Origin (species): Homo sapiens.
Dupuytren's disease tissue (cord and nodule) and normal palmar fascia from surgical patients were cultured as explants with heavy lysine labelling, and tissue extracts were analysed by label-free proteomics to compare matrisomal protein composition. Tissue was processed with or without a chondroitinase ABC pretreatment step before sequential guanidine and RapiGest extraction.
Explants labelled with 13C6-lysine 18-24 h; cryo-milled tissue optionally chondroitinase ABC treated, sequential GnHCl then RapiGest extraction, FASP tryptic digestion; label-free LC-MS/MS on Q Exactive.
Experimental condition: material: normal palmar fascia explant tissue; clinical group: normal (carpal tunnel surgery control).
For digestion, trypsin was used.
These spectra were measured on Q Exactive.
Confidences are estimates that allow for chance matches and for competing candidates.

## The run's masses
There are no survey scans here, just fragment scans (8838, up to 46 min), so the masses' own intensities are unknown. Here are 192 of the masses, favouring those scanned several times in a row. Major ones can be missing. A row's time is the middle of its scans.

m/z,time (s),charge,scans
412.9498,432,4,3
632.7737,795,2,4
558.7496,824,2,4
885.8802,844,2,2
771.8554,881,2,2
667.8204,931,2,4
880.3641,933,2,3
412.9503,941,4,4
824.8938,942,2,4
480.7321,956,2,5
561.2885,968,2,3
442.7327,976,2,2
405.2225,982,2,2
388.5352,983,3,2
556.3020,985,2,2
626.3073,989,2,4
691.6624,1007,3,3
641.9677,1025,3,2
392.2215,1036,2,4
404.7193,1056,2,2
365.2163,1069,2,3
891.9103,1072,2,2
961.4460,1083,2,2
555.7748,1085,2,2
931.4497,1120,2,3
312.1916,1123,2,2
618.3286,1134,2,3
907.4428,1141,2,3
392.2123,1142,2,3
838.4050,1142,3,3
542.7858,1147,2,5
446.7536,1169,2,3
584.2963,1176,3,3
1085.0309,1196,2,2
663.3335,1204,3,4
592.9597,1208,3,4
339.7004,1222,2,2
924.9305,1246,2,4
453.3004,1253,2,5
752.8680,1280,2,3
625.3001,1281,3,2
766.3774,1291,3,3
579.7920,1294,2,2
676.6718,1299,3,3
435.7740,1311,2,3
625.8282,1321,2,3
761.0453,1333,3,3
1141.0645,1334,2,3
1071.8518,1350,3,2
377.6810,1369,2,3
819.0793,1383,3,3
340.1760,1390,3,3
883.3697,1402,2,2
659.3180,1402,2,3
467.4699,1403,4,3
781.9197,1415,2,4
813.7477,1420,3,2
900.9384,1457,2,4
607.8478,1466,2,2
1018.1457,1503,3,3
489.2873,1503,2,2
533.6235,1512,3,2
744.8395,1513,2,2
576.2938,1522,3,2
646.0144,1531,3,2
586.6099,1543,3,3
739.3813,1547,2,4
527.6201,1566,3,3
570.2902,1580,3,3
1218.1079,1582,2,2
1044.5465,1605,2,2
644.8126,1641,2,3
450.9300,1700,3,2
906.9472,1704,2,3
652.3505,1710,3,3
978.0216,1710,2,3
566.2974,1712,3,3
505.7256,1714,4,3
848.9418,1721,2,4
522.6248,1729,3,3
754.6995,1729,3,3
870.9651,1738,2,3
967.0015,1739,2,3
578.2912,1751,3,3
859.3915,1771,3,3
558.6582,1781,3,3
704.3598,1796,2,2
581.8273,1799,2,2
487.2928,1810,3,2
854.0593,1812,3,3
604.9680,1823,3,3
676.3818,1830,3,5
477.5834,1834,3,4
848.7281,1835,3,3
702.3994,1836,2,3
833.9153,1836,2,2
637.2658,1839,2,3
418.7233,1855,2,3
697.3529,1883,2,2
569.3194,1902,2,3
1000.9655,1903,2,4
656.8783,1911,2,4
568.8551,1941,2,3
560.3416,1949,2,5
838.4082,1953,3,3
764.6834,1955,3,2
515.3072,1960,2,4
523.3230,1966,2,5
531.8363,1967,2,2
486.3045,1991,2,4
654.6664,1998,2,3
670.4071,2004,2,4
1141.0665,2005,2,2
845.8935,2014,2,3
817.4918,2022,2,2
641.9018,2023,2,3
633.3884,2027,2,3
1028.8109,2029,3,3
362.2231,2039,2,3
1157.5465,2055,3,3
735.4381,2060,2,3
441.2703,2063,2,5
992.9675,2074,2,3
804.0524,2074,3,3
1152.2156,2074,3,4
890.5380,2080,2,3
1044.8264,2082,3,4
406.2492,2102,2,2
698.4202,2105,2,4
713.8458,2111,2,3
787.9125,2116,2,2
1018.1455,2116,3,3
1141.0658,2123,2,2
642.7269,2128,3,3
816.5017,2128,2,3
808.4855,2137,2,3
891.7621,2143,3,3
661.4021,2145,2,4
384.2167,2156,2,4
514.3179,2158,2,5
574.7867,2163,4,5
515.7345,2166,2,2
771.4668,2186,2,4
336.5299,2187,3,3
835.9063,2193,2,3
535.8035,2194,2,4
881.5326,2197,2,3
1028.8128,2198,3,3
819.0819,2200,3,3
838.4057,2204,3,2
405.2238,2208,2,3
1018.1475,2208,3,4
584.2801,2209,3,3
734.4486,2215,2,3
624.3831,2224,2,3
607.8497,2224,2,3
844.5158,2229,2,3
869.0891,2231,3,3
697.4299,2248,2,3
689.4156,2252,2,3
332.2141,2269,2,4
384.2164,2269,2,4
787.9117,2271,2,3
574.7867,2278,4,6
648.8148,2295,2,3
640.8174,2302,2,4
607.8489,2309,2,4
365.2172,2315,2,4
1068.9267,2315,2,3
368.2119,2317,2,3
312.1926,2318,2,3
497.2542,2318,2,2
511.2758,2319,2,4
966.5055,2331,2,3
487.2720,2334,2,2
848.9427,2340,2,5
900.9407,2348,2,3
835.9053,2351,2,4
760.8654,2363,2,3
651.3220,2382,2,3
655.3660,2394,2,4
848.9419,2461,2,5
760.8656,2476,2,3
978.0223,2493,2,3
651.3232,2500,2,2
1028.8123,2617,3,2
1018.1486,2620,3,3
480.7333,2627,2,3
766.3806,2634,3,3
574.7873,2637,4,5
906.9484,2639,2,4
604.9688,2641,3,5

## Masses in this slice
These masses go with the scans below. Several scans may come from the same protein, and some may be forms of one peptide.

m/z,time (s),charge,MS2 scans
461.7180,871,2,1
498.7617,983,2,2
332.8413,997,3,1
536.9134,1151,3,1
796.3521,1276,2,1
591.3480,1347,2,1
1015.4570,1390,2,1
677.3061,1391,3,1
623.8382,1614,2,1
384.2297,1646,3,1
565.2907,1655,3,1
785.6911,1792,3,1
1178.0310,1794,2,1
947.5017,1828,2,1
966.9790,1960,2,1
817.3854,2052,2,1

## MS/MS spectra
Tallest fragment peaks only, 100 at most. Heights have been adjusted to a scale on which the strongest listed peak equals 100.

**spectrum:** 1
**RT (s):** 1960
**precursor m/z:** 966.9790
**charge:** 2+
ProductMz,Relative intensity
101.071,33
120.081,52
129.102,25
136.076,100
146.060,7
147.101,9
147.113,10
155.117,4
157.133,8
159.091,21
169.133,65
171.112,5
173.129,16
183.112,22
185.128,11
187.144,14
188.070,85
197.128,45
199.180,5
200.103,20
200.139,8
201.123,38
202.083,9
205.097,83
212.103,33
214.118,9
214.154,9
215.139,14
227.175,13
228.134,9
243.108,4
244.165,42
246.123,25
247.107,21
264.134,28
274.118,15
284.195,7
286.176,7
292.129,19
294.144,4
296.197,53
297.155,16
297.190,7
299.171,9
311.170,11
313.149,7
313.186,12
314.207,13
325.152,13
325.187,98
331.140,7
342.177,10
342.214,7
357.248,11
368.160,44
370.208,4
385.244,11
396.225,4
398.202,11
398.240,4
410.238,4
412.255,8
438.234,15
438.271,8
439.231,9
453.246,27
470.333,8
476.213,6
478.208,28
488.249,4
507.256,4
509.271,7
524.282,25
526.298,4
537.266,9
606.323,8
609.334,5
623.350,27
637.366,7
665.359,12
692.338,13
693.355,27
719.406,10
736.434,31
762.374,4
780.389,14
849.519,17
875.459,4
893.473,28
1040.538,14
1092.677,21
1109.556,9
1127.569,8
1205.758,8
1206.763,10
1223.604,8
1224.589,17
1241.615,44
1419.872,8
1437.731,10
Rank 1: KASYSGVSLFSNPVQYW
ID confidence: near certain, 99%
Close rivals: -
Protein: Decorin (DCN, P07585)
Labelled peaks: 205.097 (y1 +W) | 368.160 (y2 +Y) | 692.338 (y5 +PVQ) | 200.139 (b2 +KA) | 537.266 (b5 +SYS) | 693.355 (b7 +GV) | 780.389 (b8 +S) | 893.473 (b9 +L) | 1040.538 (b10 +F) | 1127.569 (b11 +S) | 1241.615 (b12 +N) | 1437.731 (b14 +PV) | 478.208 (y3-18) | 183.112 (b2-17) | 762.374 (b8-18) | 875.459 (b9-18) | 438.234 (b9-18^2) | 1109.556 (b11-18) | 1223.604 (b12-18) | 1224.589 (b12-17) | 509.271 (a5) | 665.359 (a7) | 311.170 (internal-NPV) | 325.187 (internal-PVQ) | 398.202 (internal-SNPV) | 439.231 (internal-NPVQ) | 488.249 (internal-PVQY) | 101.071 (immonium Q) | 120.081 (immonium F) | 136.076 (immonium Y) | 159.091 (immonium W)

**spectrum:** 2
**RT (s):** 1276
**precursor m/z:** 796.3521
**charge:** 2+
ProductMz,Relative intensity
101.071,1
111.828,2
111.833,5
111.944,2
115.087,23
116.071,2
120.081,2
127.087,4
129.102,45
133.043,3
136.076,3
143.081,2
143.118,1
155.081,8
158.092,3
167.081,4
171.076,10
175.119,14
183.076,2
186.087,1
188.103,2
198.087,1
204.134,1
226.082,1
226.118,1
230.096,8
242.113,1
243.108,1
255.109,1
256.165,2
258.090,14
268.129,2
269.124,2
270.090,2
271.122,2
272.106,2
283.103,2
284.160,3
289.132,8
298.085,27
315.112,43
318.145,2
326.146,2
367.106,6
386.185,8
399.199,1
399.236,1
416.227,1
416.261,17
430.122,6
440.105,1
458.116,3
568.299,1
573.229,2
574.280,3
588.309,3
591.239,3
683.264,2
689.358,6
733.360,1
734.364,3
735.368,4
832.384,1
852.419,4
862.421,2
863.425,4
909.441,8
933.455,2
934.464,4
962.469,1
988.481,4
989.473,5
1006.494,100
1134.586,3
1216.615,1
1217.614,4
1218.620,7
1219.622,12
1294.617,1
Rank 1: C(+39.99)GPC(+57.02)KPGYTGDQIR
ID confidence: likely, 70%
Close rivals: anything else [long shot, 30%]
Protein: Thrombospondin-4 (THBS4, P35443), if the peptide is right
Labelled peaks: 175.119 (y1 +R) | 416.261 (y3 +QI) | 588.309 (y5 +GD) | 689.358 (y6 +T) | 852.419 (y7 +Y) | 909.441 (y8 +G) | 1006.494 (y9 +P) | 1134.586 (y10 +K) | 1294.617 (y11 +C(+57.02)) | 298.085 (b3 +C(+39.99)GP) | 458.116 (b4 +C(+57.02)) | 683.264 (b6 +KP) | 158.092 (y1-17) | 399.236 (y3-17) | 988.481 (y9-18) | 989.473 (y9-17) | 440.105 (b4-18) | 270.090 (a3) | 430.122 (a4) | 127.087 (internal-GP-28) | 155.081 (internal-GP) | 230.096 (internal-PC(+57.02)-28) | 258.090 (internal-PC(+57.02)) | 289.132 (internal-C(+57.02)K) | 315.112 (internal-GPC(+57.02)) | 318.145 (internal-PGY) | 386.185 (internal-PC(+57.02)K) | 591.239 (internal-PGYTGD) | 101.071 (immonium Q) | 133.043 (immonium C(cam)) | 136.076 (immonium Y)

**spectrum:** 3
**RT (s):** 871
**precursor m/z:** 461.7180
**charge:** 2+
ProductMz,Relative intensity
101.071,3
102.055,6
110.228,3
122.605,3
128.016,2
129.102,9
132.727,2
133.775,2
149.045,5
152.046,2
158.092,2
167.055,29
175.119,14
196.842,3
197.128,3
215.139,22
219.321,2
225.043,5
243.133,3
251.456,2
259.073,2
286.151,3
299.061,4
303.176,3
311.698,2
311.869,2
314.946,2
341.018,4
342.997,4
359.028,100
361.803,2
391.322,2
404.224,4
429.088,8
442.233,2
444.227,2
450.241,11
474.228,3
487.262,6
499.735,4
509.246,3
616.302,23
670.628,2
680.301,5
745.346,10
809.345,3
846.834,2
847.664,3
Rank 1: LEEM(+15.99)TQR
ID confidence: near certain, 99%
Close rivals: -
Protein: Matrilin-2 (MATN2, O00339) (or a close relative)
Labelled peaks: 175.119 (y1 +R) | 303.176 (y2 +Q) | 404.224 (y3 +T) | 680.301 (y5 +EM(+15.99)) | 809.345 (y6 +E) | 243.133 (b2 +LE) | 158.092 (y1-17) | 286.151 (y2-17) | 487.262 (y4-64) | 616.302 (y5-64) | 745.346 (y6-64) | 215.139 (a2) | 101.071 (immonium Q) | 102.055 (immonium E)

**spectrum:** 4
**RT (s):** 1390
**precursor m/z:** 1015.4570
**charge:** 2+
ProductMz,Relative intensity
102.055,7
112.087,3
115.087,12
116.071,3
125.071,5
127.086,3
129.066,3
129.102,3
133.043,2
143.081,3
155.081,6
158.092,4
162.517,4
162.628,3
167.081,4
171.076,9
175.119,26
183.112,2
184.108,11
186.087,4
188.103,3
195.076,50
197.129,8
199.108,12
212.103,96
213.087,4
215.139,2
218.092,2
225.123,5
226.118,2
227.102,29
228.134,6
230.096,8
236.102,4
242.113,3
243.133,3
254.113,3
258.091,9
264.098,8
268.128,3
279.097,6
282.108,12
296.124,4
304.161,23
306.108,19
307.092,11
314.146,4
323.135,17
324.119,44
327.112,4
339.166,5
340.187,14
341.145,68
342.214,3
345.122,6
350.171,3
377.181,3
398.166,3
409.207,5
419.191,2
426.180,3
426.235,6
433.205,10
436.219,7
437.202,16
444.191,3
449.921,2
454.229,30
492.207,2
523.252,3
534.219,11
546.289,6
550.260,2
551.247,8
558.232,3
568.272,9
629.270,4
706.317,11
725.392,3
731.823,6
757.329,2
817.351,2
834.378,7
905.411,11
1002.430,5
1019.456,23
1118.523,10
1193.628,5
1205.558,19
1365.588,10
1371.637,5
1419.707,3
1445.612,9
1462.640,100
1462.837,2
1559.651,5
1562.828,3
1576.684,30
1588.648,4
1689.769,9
Rank 1: NPELNPC(+57.02)SVNAQC(+57.02)IEER
ID confidence: near certain, 99%
Close rivals: -
Protein: Thrombospondin-4 (THBS4, P35443)
Labelled peaks: 175.119 (y1 +R) | 304.161 (y2 +E) | 433.205 (y3 +E) | 546.289 (y4 +I) | 706.317 (y5 +C(+57.02)) | 834.378 (y6 +Q) | 905.411 (y7 +A) | 1019.456 (y8 +N) | 1118.523 (y9 +V) | 1205.558 (y10 +S) | 1365.588 (y11 +C(+57.02)) | 1462.640 (y12 +P) | 731.823 (y12^2) | 1576.684 (y13 +N) | 1689.769 (y14 +L) | 212.103 (b2 +NP) | 341.145 (b3 +E) | 454.229 (b4 +L) | 568.272 (b5 +N) | 158.092 (y1-17) | 817.351 (y6-17) | 1002.430 (y8-17) | 1445.612 (y12-17) | 1559.651 (y13-17) | 195.076 (b2-17) | 323.135 (b3-18) | 324.119 (b3-17) | 436.219 (b4-18) | 437.202 (b4-17) | 550.260 (b5-18) | 551.247 (b5-17) | 184.108 (a2) | 426.235 (a4) | 186.087 (internal-NA) | 199.108 (internal-PE-28) | 215.139 (internal-EL-28) | 225.123 (internal-EL-18) | 227.102 (internal-PE) | 228.134 (internal-LN) | 230.096 (internal-PC(+57.02)-28) | 243.133 (internal-EL) | 258.091 (internal-PC(+57.02)) | 314.146 (internal-NAQ) | 327.112 (internal-PC(+57.02)S-18) | 340.187 (internal-PEL) | 345.122 (internal-PC(+57.02)S) | 444.191 (internal-PC(+57.02)SV) | 558.232 (internal-PC(+57.02)SVN) | 629.270 (internal-PC(+57.02)SVNA) | 102.055 (immonium E) | 112.087 (immonium R-17) | 133.043 (immonium C(cam))

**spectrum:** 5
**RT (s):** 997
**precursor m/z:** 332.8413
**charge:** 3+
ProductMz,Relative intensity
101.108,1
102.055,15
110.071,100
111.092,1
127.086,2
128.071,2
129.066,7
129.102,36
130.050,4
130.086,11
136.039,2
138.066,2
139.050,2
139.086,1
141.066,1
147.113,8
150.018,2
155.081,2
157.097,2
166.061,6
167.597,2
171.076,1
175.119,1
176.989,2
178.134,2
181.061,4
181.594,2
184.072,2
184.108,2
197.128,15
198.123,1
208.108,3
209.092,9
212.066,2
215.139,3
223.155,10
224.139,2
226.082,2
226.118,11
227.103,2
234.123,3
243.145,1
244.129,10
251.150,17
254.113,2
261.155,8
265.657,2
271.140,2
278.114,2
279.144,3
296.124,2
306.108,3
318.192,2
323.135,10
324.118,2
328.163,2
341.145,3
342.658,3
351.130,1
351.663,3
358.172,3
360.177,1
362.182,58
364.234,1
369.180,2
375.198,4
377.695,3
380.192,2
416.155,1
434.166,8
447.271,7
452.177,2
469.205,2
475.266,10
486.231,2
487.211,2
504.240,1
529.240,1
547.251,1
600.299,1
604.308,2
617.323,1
Rank 1: EIHLENNK
ID confidence: near certain, 99%
Close rivals: -
Protein: Asporin (ASPN, Q9BXN1)
Labelled peaks: 147.113 (y1 +K) | 261.155 (y2 +N) | 375.198 (y3 +N) | 504.240 (y4 +E) | 617.323 (y5 +L) | 377.695 (y6^2 +H) | 380.192 (b3 +EIH) | 129.102 (y1-18) | 130.086 (y1-17) | 243.145 (y2-18) | 244.129 (y2-17) | 358.172 (y3-17) | 486.231 (y4-18) | 487.211 (y4-17) | 600.299 (y5-17) | 369.180 (y6-17^2) | 362.182 (b3-18) | 181.594 (b3-18^2) | 475.266 (b4-18) | 604.308 (b5-18) | 102.055 (a1) | 215.139 (a2) | 223.155 (internal-IH-28) | 251.150 (internal-IH) | 364.234 (internal-IHL) | 101.108 (immonium K) | 110.071 (immonium H)

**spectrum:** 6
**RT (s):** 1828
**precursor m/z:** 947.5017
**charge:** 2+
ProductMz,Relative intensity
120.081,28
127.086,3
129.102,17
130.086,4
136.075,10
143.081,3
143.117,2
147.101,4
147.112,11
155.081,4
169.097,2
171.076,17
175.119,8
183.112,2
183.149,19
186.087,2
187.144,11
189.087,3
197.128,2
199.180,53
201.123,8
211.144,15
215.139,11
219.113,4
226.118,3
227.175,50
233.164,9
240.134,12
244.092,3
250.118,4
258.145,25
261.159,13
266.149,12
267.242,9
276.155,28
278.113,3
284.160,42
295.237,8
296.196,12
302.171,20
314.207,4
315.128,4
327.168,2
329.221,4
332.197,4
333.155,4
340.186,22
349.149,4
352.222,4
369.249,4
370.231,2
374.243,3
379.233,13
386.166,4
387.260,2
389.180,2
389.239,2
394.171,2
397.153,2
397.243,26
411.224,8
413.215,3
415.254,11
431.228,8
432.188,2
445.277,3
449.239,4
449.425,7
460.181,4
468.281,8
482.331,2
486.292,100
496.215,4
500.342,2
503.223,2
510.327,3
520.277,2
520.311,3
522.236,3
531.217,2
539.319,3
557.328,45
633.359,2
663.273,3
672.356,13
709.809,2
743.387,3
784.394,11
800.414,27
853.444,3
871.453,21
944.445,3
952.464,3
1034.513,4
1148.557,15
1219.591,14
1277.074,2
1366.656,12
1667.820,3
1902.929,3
Rank 1: LLSTLFANYAGADAPIEK
ID confidence: near certain, 99%
Close rivals: -
Protein: Myosin-7 (MYH7, P12883)
Labelled peaks: 147.112 (y1 +K) | 276.155 (y2 +E) | 389.239 (y3 +I) | 486.292 (y4 +P) | 557.328 (y5 +A) | 672.356 (y6 +D) | 743.387 (y7 +A) | 800.414 (y8 +G) | 871.453 (y9 +A) | 1034.513 (y10 +Y) | 1148.557 (y11 +N) | 1219.591 (y12 +A) | 1366.656 (y13 +F) | 1667.820 (y16 +STL) | 227.175 (b2 +LL) | 314.207 (b3 +S) | 415.254 (b4 +T) | 129.102 (y1-18) | 130.086 (y1-17) | 258.145 (y2-18) | 468.281 (y4-18) | 539.319 (y5-18) | 853.444 (y9-18) | 296.196 (b3-18) | 397.243 (b4-18) | 510.327 (b5-18) | 199.180 (a2) | 387.260 (a4) | 169.097 (internal-AP) | 171.076 (internal-ST-18) | 183.112 (internal-LS-18) | 183.149 (internal-PI-28) | 186.087 (internal-AN) | 187.144 (internal-TL-28) | 189.087 (internal-ST) | 197.128 (internal-TL-18) | 201.123 (internal-LS) | 211.144 (internal-PI) | 215.139 (internal-TL) | 219.113 (internal-FA) | 233.164 (internal-LF-28) | 244.092 (internal-GAD) | 250.118 (internal-NY-28) | 261.159 (internal-LF) | 278.113 (internal-NY) | 284.160 (internal-LST-18) | 302.171 (internal-LST) | 315.128 (internal-AGAD) | 332.197 (internal-LFA) | 333.155 (internal-FAN) | 340.186 (internal-PIE) | 349.149 (internal-ANY) | 411.224 (internal-APIE) | 449.239 (internal-STLF) | 496.215 (internal-FANY) | 120.081 (immonium F) | 136.075 (immonium Y)

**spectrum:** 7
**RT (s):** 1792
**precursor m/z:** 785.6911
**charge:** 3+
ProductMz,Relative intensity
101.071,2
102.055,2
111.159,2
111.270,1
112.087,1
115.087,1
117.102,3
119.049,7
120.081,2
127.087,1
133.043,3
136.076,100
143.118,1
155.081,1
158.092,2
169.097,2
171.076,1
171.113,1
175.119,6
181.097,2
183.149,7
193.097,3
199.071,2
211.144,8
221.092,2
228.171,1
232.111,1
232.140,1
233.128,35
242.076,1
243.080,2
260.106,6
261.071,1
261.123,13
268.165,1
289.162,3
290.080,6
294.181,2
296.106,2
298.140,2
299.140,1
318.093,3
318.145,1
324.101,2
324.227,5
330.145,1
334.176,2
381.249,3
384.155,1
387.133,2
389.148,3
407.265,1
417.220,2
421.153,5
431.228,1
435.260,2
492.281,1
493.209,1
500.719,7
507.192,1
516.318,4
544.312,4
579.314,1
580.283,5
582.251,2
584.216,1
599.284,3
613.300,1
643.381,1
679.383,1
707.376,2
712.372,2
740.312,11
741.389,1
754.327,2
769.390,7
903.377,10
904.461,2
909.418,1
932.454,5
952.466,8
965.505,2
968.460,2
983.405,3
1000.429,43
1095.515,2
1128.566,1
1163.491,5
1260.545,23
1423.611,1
Rank 1: VC(+57.02)EPLLGYYPYPYC(+57.02)YQGGR
ID confidence: near certain, 99%
Close rivals: -
Protein: Tenomodulin (TNMD, Q9H2S6)
Labelled peaks: 175.119 (y1 +R) | 232.140 (y2 +G) | 289.162 (y3 +G) | 417.220 (y4 +Q) | 580.283 (y5 +Y) | 740.312 (y6 +C(+57.02)) | 903.377 (y7 +Y) | 1000.429 (y8 +P) | 500.719 (y8^2) | 1163.491 (y9 +Y) | 582.251 (y9^2) | 1260.545 (y10 +P) | 1423.611 (y11 +Y) | 260.106 (b2 +VC(+57.02)) | 389.148 (b3 +E) | 599.284 (b5 +PL) | 712.372 (b6 +L) | 769.390 (b7 +G) | 932.454 (b8 +Y) | 1095.515 (b9 +Y) | 158.092 (y1-17) | 983.405 (y8-17) | 232.111 (a2) | 904.461 (a8) | 143.118 (internal-LG-28) | 171.113 (internal-LG) | 183.149 (internal-PL-28) | 193.097 (internal-GY-28) | 211.144 (internal-PL) | 221.092 (internal-GY) | 233.128 (internal-YP-28) | 261.123 (internal-YP) | 290.080 (internal-C(+57.02)E) | 296.106 (internal-YC(+57.02)-28) | 324.101 (internal-YC(+57.02)) | 324.227 (internal-PLL) | 334.176 (internal-LGY) | 381.249 (internal-PLLG) | 384.155 (internal-GYY) | 387.133 (internal-C(+57.02)EP) | 421.153 (internal-PYC(+57.02)) | 544.312 (internal-PLLGY) | 584.216 (internal-YPYC(+57.02)) | 707.376 (internal-PLLGYY) | 101.071 (immonium Q) | 102.055 (immonium E) | 112.087 (immonium R-17) | 133.043 (immonium C(cam)) | 136.076 (immonium Y)

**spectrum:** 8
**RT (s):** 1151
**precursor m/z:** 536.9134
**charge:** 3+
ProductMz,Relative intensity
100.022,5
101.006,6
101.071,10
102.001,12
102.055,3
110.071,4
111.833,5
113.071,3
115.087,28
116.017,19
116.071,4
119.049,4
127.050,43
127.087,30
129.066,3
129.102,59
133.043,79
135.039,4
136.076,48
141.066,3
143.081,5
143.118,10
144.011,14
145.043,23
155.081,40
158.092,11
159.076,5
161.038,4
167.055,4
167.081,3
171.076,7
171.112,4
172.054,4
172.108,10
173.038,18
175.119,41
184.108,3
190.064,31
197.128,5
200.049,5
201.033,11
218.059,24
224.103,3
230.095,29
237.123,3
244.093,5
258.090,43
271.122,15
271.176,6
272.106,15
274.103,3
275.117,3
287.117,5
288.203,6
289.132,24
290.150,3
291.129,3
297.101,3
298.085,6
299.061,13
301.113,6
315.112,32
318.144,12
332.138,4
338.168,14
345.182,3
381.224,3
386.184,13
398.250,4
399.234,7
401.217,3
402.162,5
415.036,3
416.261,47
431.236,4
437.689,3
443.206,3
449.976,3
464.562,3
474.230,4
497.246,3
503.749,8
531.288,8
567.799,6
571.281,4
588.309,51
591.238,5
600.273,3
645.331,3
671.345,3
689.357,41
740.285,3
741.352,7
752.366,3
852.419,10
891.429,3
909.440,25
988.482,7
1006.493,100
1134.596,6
Rank 1: C(+57.02)GPC(+57.02)KPGYTGDQIR
ID confidence: near certain, 99%
Close rivals: -
Protein: Thrombospondin-4 (THBS4, P35443)
Labelled peaks: 175.119 (y1 +R) | 288.203 (y2 +I) | 416.261 (y3 +Q) | 531.288 (y4 +D) | 588.309 (y5 +G) | 689.357 (y6 +T) | 345.182 (y6^2) | 852.419 (y7 +Y) | 909.440 (y8 +G) | 1006.493 (y9 +P) | 503.749 (y9^2) | 1134.596 (y10 +K) | 567.799 (y10^2) | 464.562 (y12^3 +PC(+57.02)) | 218.059 (b2 +C(+57.02)G) | 315.112 (b3 +P) | 158.092 (y1-17) | 271.176 (y2-17) | 398.250 (y3-18) | 399.234 (y3-17) | 571.281 (y5-17) | 671.345 (y6-18) | 891.429 (y8-18) | 988.482 (y9-18) | 200.049 (b2-18) | 297.101 (b3-18) | 740.285 (b7-17) | 133.043 (a1) | 190.064 (a2) | 287.117 (a3) | 127.087 (internal-GP-28) | 141.066 (internal-TG-18) | 155.081 (internal-GP) | 159.076 (internal-TG) | 230.095 (internal-PC(+57.02)-28) | 244.093 (internal-DQ) | 258.090 (internal-PC(+57.02)) | 274.103 (internal-TGD) | 289.132 (internal-C(+57.02)K) | 301.113 (internal-GDQ) | 318.144 (internal-PGY) | 386.184 (internal-PC(+57.02)K) | 402.162 (internal-TGDQ) | 443.206 (internal-GPC(+57.02)K) | 591.238 (internal-PGYTGD) | 101.071 (immonium Q) | 136.076 (immonium Y)

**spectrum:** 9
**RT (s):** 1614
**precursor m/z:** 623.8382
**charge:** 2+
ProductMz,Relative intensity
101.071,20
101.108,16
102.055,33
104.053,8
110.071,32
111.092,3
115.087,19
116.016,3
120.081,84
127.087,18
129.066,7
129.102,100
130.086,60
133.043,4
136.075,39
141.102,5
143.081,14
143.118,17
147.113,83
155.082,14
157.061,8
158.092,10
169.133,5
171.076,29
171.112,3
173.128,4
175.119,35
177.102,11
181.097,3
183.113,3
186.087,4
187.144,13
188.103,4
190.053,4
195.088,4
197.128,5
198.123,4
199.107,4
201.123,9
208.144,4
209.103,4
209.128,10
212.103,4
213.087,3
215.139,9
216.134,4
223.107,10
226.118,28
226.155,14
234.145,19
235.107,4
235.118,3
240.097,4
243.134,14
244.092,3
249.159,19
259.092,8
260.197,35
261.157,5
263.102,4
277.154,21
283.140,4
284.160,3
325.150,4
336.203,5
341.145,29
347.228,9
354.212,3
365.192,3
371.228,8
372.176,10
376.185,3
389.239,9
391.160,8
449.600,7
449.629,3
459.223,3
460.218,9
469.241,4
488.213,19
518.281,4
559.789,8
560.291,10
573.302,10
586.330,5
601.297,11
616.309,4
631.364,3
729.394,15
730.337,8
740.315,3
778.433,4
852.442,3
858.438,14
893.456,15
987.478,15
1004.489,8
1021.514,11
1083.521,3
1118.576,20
Rank 1: KPQDFLEELK
ID confidence: near certain, 99%
Close rivals: -
Protein: Thrombospondin-4 (THBS4, P35443)
Labelled peaks: 147.113 (y1 +K) | 260.197 (y2 +L) | 389.239 (y3 +E) | 518.281 (y4 +E) | 631.364 (y5 +L) | 778.433 (y6 +F) | 893.456 (y7 +D) | 1021.514 (y8 +Q) | 1118.576 (y9 +P) | 559.789 (y9^2) | 226.155 (b2 +KP) | 354.212 (b3 +Q) | 469.241 (b4 +D) | 616.309 (b5 +F) | 729.394 (b6 +L) | 858.438 (b7 +E) | 987.478 (b8 +E) | 129.102 (y1-18) | 130.086 (y1-17) | 371.228 (y3-18) | 1004.489 (y8-17) | 208.144 (b2-18) | 209.128 (b2-17) | 336.203 (b3-18) | 101.108 (a1) | 341.145 (internal-PQD) | 372.176 (internal-LEE) | 376.185 (internal-DFL) | 391.160 (internal-QDF) | 488.213 (internal-PQDF) | 601.297 (internal-PQDFL) | 730.337 (internal-PQDFLE) | 101.071 (immonium Q) | 102.055 (immonium E) | 120.081 (immonium F) | 560.291 (y9^2 isotope)

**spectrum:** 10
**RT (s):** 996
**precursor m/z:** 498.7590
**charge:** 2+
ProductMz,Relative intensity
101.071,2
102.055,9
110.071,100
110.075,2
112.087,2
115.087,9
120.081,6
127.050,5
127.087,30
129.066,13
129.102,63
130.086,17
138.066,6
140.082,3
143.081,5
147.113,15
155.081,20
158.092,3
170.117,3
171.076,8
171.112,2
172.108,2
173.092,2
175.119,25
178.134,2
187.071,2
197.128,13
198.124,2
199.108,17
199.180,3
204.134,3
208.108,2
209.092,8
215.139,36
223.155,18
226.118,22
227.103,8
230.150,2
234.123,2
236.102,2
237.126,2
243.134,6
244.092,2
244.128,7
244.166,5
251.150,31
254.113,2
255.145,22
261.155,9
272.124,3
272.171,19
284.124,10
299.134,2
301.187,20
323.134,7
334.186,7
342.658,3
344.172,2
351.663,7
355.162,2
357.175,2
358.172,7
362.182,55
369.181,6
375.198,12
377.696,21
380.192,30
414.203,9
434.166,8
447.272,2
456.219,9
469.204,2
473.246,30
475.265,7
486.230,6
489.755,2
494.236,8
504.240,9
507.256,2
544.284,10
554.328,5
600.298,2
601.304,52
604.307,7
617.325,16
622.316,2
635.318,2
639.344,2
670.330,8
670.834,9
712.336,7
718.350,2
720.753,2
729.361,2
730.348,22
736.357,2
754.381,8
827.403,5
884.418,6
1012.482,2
The same neutral mass as scan 5, in a different charge state and at about the same time. Recurring here: that scan's b3, y1, y2, y3, y4, y5 and y6^2.
Rank 1: EIHLENNK
ID confidence: near certain, 99%
Close rivals: -
Protein: Asporin (ASPN, Q9BXN1)
Labelled peaks: 147.113 (y1 +K) | 261.155 (y2 +N) | 375.198 (y3 +N) | 504.240 (y4 +E) | 617.325 (y5 +L) | 754.381 (y6 +H) | 377.696 (y6^2) | 243.134 (b2 +EI) | 380.192 (b3 +H) | 622.316 (b5 +LE) | 736.357 (b6 +N) | 129.102 (y1-18) | 130.086 (y1-17) | 244.128 (y2-17) | 358.172 (y3-17) | 486.230 (y4-18) | 600.298 (y5-17) | 369.181 (y6-17^2) | 362.182 (b3-18) | 475.265 (b4-18) | 604.307 (b5-18) | 718.350 (b6-18) | 102.055 (a1) | 215.139 (a2) | 489.755 (prec-18^2) | 357.175 (internal-LEN) | 494.236 (internal-HLEN) | 110.071 (immonium H)

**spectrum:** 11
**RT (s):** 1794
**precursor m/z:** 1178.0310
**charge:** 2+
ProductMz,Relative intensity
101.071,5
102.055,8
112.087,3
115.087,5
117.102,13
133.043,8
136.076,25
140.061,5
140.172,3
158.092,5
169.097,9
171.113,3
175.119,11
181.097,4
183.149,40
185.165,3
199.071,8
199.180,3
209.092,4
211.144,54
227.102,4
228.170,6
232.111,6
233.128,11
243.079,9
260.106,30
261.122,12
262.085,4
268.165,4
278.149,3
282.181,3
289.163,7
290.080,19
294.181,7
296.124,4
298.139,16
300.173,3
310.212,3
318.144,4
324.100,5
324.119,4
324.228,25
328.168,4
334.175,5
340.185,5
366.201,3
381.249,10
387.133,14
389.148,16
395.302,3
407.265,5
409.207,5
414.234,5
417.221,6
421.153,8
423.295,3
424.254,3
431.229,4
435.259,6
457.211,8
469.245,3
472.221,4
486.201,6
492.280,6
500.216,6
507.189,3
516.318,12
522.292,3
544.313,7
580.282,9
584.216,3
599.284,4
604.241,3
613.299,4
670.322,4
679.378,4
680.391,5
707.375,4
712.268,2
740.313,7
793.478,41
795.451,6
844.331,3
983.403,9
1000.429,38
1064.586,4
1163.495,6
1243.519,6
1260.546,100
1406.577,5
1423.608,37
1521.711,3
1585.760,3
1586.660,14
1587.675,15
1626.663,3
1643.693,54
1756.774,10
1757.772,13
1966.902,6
The same neutral mass as scan 7, in a different charge state and at about the same time. The peaks in common include that scan's y3, y4, y5, y6, y8, y9, y10 and y11.
Rank 1: VC(+57.02)EPLLGYYPYPYC(+57.02)YQGGR
ID confidence: near certain, 99%
Close rivals: -
Protein: Tenomodulin (TNMD, Q9H2S6)
Labelled peaks: 175.119 (y1 +R) | 289.163 (y3 +GG) | 417.221 (y4 +Q) | 580.282 (y5 +Y) | 740.313 (y6 +C(+57.02)) | 1000.429 (y8 +PY) | 1163.495 (y9 +Y) | 1260.546 (y10 +P) | 1423.608 (y11 +Y) | 1586.660 (y12 +Y) | 1643.693 (y13 +G) | 1756.774 (y14 +L) | 1966.902 (y16 +PL) | 260.106 (b2 +VC(+57.02)) | 389.148 (b3 +E) | 486.201 (b4 +P) | 599.284 (b5 +L) | 158.092 (y1-17) | 983.403 (y8-17) | 1243.519 (y10-17) | 1406.577 (y11-17) | 1626.663 (y13-17) | 1757.772 (b14-18) | 232.111 (a2) | 171.113 (internal-LG) | 183.149 (internal-PL-28) | 209.092 (internal-EP-18) | 211.144 (internal-PL) | 227.102 (internal-EP) | 233.128 (internal-YP-28) | 261.122 (internal-YP) | 262.085 (internal-C(+57.02)E-28) | 290.080 (internal-C(+57.02)E) | 324.100 (internal-YC(+57.02)) | 324.228 (internal-PLL) | 334.175 (internal-LGY) | 340.185 (internal-EPL) | 381.249 (internal-PLLG) | 387.133 (internal-C(+57.02)EP) | 421.153 (internal-PYC(+57.02)) | 500.216 (internal-C(+57.02)EPL) | 544.313 (internal-PLLGY) | 584.216 (internal-YPYC(+57.02)) | 707.375 (internal-PLLGYY) | 844.331 (internal-PYPYC(+57.02)Y) | 101.071 (immonium Q) | 102.055 (immonium E) | 112.087 (immonium R-17) | 133.043 (immonium C(cam)) | 136.076 (immonium Y) | 1587.675 (y12 isotope)

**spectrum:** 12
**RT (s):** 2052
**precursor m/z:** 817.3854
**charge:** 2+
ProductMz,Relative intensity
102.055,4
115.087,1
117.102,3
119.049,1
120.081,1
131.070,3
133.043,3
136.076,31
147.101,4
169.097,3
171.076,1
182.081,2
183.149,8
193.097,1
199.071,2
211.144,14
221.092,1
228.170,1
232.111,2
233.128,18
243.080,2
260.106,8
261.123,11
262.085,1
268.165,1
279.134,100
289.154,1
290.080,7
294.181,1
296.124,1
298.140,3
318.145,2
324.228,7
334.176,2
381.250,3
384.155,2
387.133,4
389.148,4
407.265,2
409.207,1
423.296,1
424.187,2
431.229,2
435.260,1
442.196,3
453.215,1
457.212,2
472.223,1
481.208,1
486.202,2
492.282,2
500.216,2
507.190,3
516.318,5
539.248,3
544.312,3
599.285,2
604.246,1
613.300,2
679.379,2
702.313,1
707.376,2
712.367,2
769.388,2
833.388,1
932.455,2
Relative to scan 11, this peptide measures about 721.29 Da lighter. Recurring here: scan 11's b2, b3, b4 and b5. Moved by the same mass: that scan's y8 to 279.134 (y2 here), y9 to 442.196 (y3 here), y10 to 539.248 (y4 here), y11 to 702.313 (y5 here).
Rank 1: VC(+57.02)EPLLGYYPYPY
ID confidence: near certain, 99%
Close rivals: -
Protein: Tenomodulin (TNMD, Q9H2S6)
Labelled peaks: 182.081 (y1 +Y) | 279.134 (y2 +P) | 442.196 (y3 +Y) | 539.248 (y4 +P) | 702.313 (y5 +Y) | 260.106 (b2 +VC(+57.02)) | 389.148 (b3 +E) | 486.202 (b4 +P) | 599.285 (b5 +L) | 712.367 (b6 +L) | 769.388 (b7 +G) | 932.455 (b8 +Y) | 261.123 (y2-18) | 424.187 (y3-18) | 232.111 (a2) | 183.149 (internal-PL-28) | 193.097 (internal-GY-28) | 211.144 (internal-PL) | 221.092 (internal-GY) | 262.085 (internal-C(+57.02)E-28) | 290.080 (internal-C(+57.02)E) | 324.228 (internal-PLL) | 334.176 (internal-LGY) | 381.250 (internal-PLLG) | 384.155 (internal-GYY) | 387.133 (internal-C(+57.02)EP) | 481.208 (internal-GYYP) | 500.216 (internal-C(+57.02)EPL) | 544.312 (internal-PLLGY) | 707.376 (internal-PLLGYY) | 102.055 (immonium E) | 133.043 (immonium C(cam)) | 136.076 (immonium Y)

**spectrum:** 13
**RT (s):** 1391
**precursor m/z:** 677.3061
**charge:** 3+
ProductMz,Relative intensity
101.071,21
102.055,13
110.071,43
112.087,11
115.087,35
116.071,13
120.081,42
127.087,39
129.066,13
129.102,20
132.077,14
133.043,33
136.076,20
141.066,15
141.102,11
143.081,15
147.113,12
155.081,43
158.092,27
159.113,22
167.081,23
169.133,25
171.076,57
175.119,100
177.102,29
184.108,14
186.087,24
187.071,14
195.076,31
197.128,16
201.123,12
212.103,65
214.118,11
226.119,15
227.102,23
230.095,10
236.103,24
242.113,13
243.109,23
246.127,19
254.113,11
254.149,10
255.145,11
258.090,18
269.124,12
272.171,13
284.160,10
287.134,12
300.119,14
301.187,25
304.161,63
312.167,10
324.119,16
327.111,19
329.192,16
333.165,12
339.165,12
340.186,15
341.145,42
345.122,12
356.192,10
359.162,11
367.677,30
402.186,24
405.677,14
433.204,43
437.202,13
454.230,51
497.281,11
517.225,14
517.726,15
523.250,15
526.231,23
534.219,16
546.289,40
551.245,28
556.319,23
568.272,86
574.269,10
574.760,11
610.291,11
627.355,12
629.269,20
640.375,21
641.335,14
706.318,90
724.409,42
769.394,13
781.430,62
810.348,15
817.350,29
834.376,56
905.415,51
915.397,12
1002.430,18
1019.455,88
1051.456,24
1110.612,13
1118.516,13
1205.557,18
Same neutral mass as scan 4, at another charge and at about the same time. Recurring here: scan 4's y3, y4, y5, y6, y7, y8, y9 and y10.
Rank 1: NPELNPC(+57.02)SVNAQC(+57.02)IEER
ID confidence: near certain, 99%
Close rivals: -
Protein: Thrombospondin-4 (THBS4, P35443)
Labelled peaks: 175.119 (y1 +R) | 304.161 (y2 +E) | 433.204 (y3 +E) | 546.289 (y4 +I) | 706.318 (y5 +C(+57.02)) | 834.376 (y6 +Q) | 905.415 (y7 +A) | 1019.455 (y8 +N) | 1118.516 (y9 +V) | 1205.557 (y10 +S) | 212.103 (b2 +NP) | 341.145 (b3 +E) | 454.230 (b4 +L) | 568.272 (b5 +N) | 158.092 (y1-17) | 287.134 (y2-17) | 817.350 (y6-17) | 1002.430 (y8-17) | 195.076 (b2-17) | 324.119 (b3-17) | 437.202 (b4-17) | 551.245 (b5-17) | 184.108 (a2) | 186.087 (internal-NA) | 214.118 (internal-VN) | 227.102 (internal-PE) | 230.095 (internal-PC(+57.02)-28) | 258.090 (internal-PC(+57.02)) | 327.111 (internal-PC(+57.02)S-18) | 340.186 (internal-PEL) | 345.122 (internal-PC(+57.02)S) | 629.269 (internal-PC(+57.02)SVNA) | 101.071 (immonium Q) | 102.055 (immonium E) | 112.087 (immonium R-17) | 133.043 (immonium C(cam))

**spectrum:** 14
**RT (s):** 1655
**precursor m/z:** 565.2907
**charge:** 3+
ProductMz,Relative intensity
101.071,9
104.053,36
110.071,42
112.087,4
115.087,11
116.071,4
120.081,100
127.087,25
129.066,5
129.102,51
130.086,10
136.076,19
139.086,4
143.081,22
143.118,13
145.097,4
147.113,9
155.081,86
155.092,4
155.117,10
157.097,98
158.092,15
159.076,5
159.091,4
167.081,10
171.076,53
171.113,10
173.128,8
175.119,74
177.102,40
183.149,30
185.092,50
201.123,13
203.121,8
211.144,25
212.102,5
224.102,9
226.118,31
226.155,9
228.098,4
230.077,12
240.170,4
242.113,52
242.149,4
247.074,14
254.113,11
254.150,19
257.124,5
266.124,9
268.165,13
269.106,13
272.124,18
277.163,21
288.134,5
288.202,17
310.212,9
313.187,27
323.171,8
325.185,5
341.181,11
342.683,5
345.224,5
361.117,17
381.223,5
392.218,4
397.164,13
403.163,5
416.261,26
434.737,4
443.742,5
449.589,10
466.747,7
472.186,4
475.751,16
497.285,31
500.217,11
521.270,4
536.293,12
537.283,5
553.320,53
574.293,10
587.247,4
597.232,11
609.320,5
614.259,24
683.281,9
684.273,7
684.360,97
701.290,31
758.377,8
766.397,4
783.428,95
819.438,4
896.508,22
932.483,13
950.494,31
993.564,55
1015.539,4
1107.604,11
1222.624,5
Rank 1: SPGVMDNPLVMHQLR
ID confidence: very likely, 90%
Close rivals: -
Protein: Myosin-7 (MYH7, P12883)
Labelled peaks: 175.119 (y1 +R) | 288.202 (y2 +L) | 416.261 (y3 +Q) | 553.320 (y4 +H) | 277.163 (y4^2) | 684.360 (y5 +M) | 342.683 (y5^2) | 783.428 (y6 +V) | 392.218 (y6^2) | 896.508 (y7 +L) | 993.564 (y8 +P) | 497.285 (y8^2) | 1107.604 (y9 +N) | 1222.624 (y10 +D) | 185.092 (b2 +SP) | 242.113 (b3 +G) | 341.181 (b4 +V) | 587.247 (b6 +MD) | 701.290 (b7 +N) | 158.092 (y1-17) | 536.293 (y4-17) | 766.397 (y6-17) | 167.081 (b2-18) | 224.102 (b3-18) | 323.171 (b4-18) | 683.281 (b7-18) | 157.097 (a2) | 313.187 (a4) | 127.087 (internal-PG-28) | 155.081 (internal-PG) | 183.149 (internal-PL-28) | 211.144 (internal-PL) | 212.102 (internal-NP) | 230.077 (internal-DN) | 242.149 (internal-QL) | 247.074 (internal-MD) | 254.150 (internal-PGV) | 266.124 (internal-HQ) | 269.106 (internal-MH) | 288.134 (internal-GVM) | 310.212 (internal-PLV) | 325.185 (internal-NPL) | 361.117 (internal-MDN) | 397.164 (internal-MHQ) | 403.163 (internal-GVMD) | 500.217 (internal-PGVMD) | 614.259 (internal-PGVMDN) | 101.071 (immonium Q) | 104.053 (immonium M) | 110.071 (immonium H) | 112.087 (immonium R-17)

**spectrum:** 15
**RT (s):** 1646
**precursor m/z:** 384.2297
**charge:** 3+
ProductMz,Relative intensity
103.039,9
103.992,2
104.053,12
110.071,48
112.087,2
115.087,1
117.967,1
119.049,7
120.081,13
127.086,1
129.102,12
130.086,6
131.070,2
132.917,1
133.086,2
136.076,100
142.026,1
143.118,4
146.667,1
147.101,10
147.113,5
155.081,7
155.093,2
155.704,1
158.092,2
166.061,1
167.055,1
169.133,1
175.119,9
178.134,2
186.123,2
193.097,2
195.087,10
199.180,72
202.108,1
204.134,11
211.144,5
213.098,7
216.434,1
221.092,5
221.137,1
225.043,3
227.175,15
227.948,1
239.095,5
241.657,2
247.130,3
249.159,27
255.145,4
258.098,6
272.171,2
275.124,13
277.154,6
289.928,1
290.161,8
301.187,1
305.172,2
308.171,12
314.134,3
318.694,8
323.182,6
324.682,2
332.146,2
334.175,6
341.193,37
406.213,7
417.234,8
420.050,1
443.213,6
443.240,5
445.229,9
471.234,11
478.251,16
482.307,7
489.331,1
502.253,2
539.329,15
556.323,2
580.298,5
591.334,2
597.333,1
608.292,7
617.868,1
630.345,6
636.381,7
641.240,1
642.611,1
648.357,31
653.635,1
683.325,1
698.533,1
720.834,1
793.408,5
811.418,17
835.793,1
Rank 1: LLLYGLHHGK
ID confidence: near certain, 99%
Close rivals: -
Protein: Tenascin-X (TNXB, P22105)
Labelled peaks: 147.113 (y1 +K) | 204.134 (y2 +G) | 341.193 (y3 +H) | 478.251 (y4 +H) | 591.334 (y5 +L) | 648.357 (y6 +G) | 324.682 (y6^2) | 811.418 (y7 +Y) | 406.213 (y7^2) | 227.175 (b2 +LL) | 129.102 (y1-18) | 130.086 (y1-17) | 186.123 (y2-18) | 323.182 (y3-18) | 199.180 (a2) | 193.097 (internal-YG-28) | 195.087 (internal-HG) | 221.092 (internal-YG) | 247.130 (internal-HH-28) | 249.159 (internal-LY-28) | 275.124 (internal-HH) | 277.154 (internal-LY) | 308.171 (internal-GLH) | 332.146 (internal-HHG) | 334.175 (internal-LYG) | 445.229 (internal-GLHH) | 471.234 (internal-YGLH) | 110.071 (immonium H) | 136.076 (immonium Y)

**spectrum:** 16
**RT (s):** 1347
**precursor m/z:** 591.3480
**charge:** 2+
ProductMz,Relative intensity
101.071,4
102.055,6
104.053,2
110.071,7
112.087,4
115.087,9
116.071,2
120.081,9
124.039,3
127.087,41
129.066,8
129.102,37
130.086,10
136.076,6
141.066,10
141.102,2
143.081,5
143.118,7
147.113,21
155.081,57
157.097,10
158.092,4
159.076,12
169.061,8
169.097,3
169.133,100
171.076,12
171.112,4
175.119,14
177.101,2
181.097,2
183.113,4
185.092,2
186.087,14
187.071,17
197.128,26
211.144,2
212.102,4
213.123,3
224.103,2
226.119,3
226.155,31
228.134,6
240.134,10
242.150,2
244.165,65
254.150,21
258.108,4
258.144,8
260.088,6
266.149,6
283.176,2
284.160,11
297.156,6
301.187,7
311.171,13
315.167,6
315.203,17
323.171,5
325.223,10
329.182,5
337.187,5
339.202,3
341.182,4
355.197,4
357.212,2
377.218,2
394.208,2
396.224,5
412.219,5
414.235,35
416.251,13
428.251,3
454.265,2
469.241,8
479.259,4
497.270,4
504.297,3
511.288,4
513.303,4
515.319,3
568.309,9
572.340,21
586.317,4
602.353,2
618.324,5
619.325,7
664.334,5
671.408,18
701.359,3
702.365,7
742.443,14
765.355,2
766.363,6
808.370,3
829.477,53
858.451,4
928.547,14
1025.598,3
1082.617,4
Rank 1: VGPVSAVGVTAPK
ID confidence: near certain, 99%
Close rivals: -
Protein: Tenascin-X (TNXB, P22105)
Labelled peaks: 147.113 (y1 +K) | 244.165 (y2 +P) | 315.203 (y3 +A) | 416.251 (y4 +T) | 515.319 (y5 +V) | 572.340 (y6 +G) | 671.408 (y7 +V) | 742.443 (y8 +A) | 829.477 (y9 +S) | 928.547 (y10 +V) | 1025.598 (y11 +P) | 513.303 (y11^2) | 1082.617 (y12 +G) | 157.097 (b2 +VG) | 254.150 (b3 +P) | 511.288 (b6 +VSA) | 130.086 (y1-17) | 504.297 (y11-18^2) | 129.102 (a2) | 226.155 (a3) | 228.134 (internal-AVG) | 240.134 (internal-VSA-18) | 258.144 (internal-VSA) | 266.149 (internal-PVS-18) | 284.160 (internal-PVS) | 315.167 (internal-SAVG) | 329.182 (internal-GVTA) | 341.182 (internal-GPVS) | 355.197 (internal-PVSA) | 357.212 (internal-VSAV) | 454.265 (internal-PVSAV)

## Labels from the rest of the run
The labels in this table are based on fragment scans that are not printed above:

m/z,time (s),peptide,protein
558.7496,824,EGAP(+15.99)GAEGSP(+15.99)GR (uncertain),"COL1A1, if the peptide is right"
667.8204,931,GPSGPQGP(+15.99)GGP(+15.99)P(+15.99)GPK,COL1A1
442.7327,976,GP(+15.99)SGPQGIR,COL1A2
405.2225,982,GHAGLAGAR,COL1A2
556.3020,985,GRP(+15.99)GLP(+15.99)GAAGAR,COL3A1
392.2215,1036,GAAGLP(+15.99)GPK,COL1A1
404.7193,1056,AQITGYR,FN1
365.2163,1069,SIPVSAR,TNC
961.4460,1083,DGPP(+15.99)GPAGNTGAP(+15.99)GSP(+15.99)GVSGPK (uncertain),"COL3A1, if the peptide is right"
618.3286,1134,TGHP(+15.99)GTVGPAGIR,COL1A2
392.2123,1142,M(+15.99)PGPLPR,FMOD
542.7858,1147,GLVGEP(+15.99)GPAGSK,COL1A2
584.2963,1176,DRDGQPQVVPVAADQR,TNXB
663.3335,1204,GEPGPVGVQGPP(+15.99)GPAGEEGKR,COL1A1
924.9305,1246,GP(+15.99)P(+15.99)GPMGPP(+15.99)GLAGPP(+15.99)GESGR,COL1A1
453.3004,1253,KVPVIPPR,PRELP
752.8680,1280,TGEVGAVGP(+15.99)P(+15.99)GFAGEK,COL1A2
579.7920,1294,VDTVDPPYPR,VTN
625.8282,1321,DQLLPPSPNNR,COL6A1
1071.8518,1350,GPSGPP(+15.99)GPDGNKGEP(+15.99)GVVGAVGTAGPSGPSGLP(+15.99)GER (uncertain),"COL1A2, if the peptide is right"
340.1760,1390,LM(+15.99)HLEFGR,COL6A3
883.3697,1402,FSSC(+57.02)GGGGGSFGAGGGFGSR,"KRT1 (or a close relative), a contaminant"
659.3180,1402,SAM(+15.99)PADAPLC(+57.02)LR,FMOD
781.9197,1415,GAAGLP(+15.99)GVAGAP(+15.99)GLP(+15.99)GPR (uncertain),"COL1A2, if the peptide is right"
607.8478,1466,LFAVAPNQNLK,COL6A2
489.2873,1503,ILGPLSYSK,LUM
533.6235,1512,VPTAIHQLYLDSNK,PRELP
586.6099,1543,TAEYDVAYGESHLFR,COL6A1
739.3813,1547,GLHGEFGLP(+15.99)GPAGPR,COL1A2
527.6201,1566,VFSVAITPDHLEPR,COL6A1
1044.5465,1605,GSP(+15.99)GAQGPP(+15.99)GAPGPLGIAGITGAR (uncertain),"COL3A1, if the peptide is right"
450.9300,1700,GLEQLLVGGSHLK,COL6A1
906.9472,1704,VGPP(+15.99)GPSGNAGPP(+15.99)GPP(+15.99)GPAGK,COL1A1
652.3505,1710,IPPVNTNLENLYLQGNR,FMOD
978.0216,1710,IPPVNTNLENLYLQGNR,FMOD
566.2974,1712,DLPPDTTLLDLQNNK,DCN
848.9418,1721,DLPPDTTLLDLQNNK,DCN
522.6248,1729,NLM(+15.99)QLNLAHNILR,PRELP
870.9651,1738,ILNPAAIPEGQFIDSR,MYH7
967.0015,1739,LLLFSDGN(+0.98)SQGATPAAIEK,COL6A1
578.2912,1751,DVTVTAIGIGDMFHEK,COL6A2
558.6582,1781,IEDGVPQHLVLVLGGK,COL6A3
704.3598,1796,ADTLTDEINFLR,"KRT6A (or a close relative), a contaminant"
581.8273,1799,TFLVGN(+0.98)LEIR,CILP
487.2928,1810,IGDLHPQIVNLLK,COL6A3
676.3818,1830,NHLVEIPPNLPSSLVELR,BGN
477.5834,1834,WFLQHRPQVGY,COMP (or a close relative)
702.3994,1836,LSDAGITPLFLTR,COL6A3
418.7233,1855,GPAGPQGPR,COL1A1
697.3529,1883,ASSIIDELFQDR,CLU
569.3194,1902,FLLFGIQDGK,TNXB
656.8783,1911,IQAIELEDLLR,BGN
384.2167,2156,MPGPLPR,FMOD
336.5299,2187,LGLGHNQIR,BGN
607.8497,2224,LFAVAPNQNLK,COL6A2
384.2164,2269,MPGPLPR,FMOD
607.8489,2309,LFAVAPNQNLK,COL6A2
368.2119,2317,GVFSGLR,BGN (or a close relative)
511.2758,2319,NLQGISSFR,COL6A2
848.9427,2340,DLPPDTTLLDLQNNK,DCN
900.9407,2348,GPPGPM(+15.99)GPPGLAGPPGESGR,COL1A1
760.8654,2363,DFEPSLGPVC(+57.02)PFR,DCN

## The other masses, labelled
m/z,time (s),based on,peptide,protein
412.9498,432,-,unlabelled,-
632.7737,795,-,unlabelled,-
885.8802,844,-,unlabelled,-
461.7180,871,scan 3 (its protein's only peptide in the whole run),LEEM(+15.99)TQR,MATN2 (or a close relative) (rests on one peptide)
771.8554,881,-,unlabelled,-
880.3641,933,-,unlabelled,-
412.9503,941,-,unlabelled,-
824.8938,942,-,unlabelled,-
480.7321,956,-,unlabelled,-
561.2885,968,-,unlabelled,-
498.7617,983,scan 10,EIHLENNK,ASPN
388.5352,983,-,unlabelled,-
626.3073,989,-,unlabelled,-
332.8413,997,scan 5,EIHLENNK,ASPN
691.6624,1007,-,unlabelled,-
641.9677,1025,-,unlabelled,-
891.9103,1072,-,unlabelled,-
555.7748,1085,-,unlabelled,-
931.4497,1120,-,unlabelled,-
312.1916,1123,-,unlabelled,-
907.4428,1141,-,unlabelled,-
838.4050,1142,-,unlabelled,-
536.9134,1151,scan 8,C(+57.02)GPC(+57.02)KPGYTGDQIR,THBS4
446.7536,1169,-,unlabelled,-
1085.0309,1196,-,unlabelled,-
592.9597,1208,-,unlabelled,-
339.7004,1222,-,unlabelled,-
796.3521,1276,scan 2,C(+39.99)GPC(+57.02)KPGYTGDQIR (uncertain),"THBS4, if the peptide is right"
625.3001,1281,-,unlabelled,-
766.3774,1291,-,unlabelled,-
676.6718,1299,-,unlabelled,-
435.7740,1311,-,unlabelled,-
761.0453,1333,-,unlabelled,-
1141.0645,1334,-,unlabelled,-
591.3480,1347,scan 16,VGPVSAVGVTAPK,TNXB
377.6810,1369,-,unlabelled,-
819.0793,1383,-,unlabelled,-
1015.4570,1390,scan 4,NPELNPC(+57.02)SVNAQC(+57.02)IEER,THBS4
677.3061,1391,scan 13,NPELNPC(+57.02)SVNAQC(+57.02)IEER,THBS4
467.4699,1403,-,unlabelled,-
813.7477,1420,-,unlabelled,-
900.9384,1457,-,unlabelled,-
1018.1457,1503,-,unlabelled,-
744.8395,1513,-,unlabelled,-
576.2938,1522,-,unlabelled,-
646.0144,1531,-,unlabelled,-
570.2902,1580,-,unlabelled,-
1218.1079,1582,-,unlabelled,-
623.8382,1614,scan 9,KPQDFLEELK,THBS4
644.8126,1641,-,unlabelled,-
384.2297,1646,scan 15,LLLYGLHHGK,TNXB
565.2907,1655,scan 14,SPGVMDNPLVMHQLR,MYH7
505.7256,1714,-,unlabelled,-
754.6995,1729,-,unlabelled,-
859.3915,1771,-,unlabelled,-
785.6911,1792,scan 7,VC(+57.02)EPLLGYYPYPYC(+57.02)YQGGR,TNMD
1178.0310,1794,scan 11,VC(+57.02)EPLLGYYPYPYC(+57.02)YQGGR,TNMD
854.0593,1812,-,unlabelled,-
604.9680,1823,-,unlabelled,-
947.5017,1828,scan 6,LLSTLFANYAGADAPIEK,MYH7
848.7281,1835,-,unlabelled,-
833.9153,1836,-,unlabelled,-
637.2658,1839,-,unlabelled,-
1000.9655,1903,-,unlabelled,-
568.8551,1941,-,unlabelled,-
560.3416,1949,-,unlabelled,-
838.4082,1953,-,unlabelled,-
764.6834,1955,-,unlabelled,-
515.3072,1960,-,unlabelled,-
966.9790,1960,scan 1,KASYSGVSLFSNPVQYW,DCN
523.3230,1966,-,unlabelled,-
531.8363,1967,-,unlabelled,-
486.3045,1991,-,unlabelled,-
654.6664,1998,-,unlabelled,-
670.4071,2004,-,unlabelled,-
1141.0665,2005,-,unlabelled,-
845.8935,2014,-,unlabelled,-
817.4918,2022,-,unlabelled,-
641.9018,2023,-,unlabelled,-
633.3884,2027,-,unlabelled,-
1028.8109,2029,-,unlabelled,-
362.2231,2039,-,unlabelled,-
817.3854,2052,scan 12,VC(+57.02)EPLLGYYPYPY,TNMD
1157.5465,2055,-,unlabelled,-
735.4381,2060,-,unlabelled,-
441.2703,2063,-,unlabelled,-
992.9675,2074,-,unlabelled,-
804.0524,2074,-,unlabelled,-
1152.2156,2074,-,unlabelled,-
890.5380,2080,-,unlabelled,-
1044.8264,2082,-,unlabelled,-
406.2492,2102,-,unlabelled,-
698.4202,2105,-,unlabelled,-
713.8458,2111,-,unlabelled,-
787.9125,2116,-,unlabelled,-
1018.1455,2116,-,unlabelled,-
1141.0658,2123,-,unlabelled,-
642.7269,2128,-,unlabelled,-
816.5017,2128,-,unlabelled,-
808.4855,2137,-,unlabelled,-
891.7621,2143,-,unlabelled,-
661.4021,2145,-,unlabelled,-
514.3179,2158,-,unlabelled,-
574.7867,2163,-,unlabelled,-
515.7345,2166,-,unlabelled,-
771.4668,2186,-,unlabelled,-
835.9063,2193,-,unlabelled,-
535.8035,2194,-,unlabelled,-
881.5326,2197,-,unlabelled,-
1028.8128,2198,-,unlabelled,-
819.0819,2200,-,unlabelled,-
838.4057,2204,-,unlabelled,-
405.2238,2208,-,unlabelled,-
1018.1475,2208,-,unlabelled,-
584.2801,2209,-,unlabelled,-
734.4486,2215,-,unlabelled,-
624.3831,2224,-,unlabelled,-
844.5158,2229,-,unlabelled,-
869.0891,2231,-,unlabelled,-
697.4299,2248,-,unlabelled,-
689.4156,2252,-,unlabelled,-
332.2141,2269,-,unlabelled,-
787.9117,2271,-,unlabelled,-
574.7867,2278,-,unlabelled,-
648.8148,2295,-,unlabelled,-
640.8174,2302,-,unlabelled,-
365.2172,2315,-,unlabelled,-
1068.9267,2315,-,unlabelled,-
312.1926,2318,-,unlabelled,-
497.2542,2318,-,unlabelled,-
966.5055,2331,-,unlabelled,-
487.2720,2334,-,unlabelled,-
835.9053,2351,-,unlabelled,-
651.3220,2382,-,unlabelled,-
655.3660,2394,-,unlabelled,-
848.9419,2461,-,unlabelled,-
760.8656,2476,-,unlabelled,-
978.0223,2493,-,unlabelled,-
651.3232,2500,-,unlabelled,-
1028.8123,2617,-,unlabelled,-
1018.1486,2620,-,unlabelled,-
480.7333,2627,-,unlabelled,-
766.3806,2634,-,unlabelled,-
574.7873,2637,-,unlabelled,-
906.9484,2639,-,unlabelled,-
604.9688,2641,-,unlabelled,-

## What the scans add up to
- Scans 4, 8, 9 and 13: 3 peptides of Thrombospondin-4 (THBS4, P35443). These scans cover residues 178-187, 403-416 and 426-442 of its 961 residues. Scan 2 may belong here too.
- Scans 6 and 14: 2 peptides of Myosin-7 (MYH7, P12883). These scans cover residues 616-633 and 680-694 of its 1935 residues.
- Scans 7, 11 and 12: 2 peptides of Tenomodulin (TNMD, Q9H2S6). These scans cover residues 279-297 of its 317 residues.
- Scans 15 and 16: 2 peptides of Tenascin-X (TNXB, P22105). These scans cover residues 1842-1851 and 3029-3041 of its 4244 residues.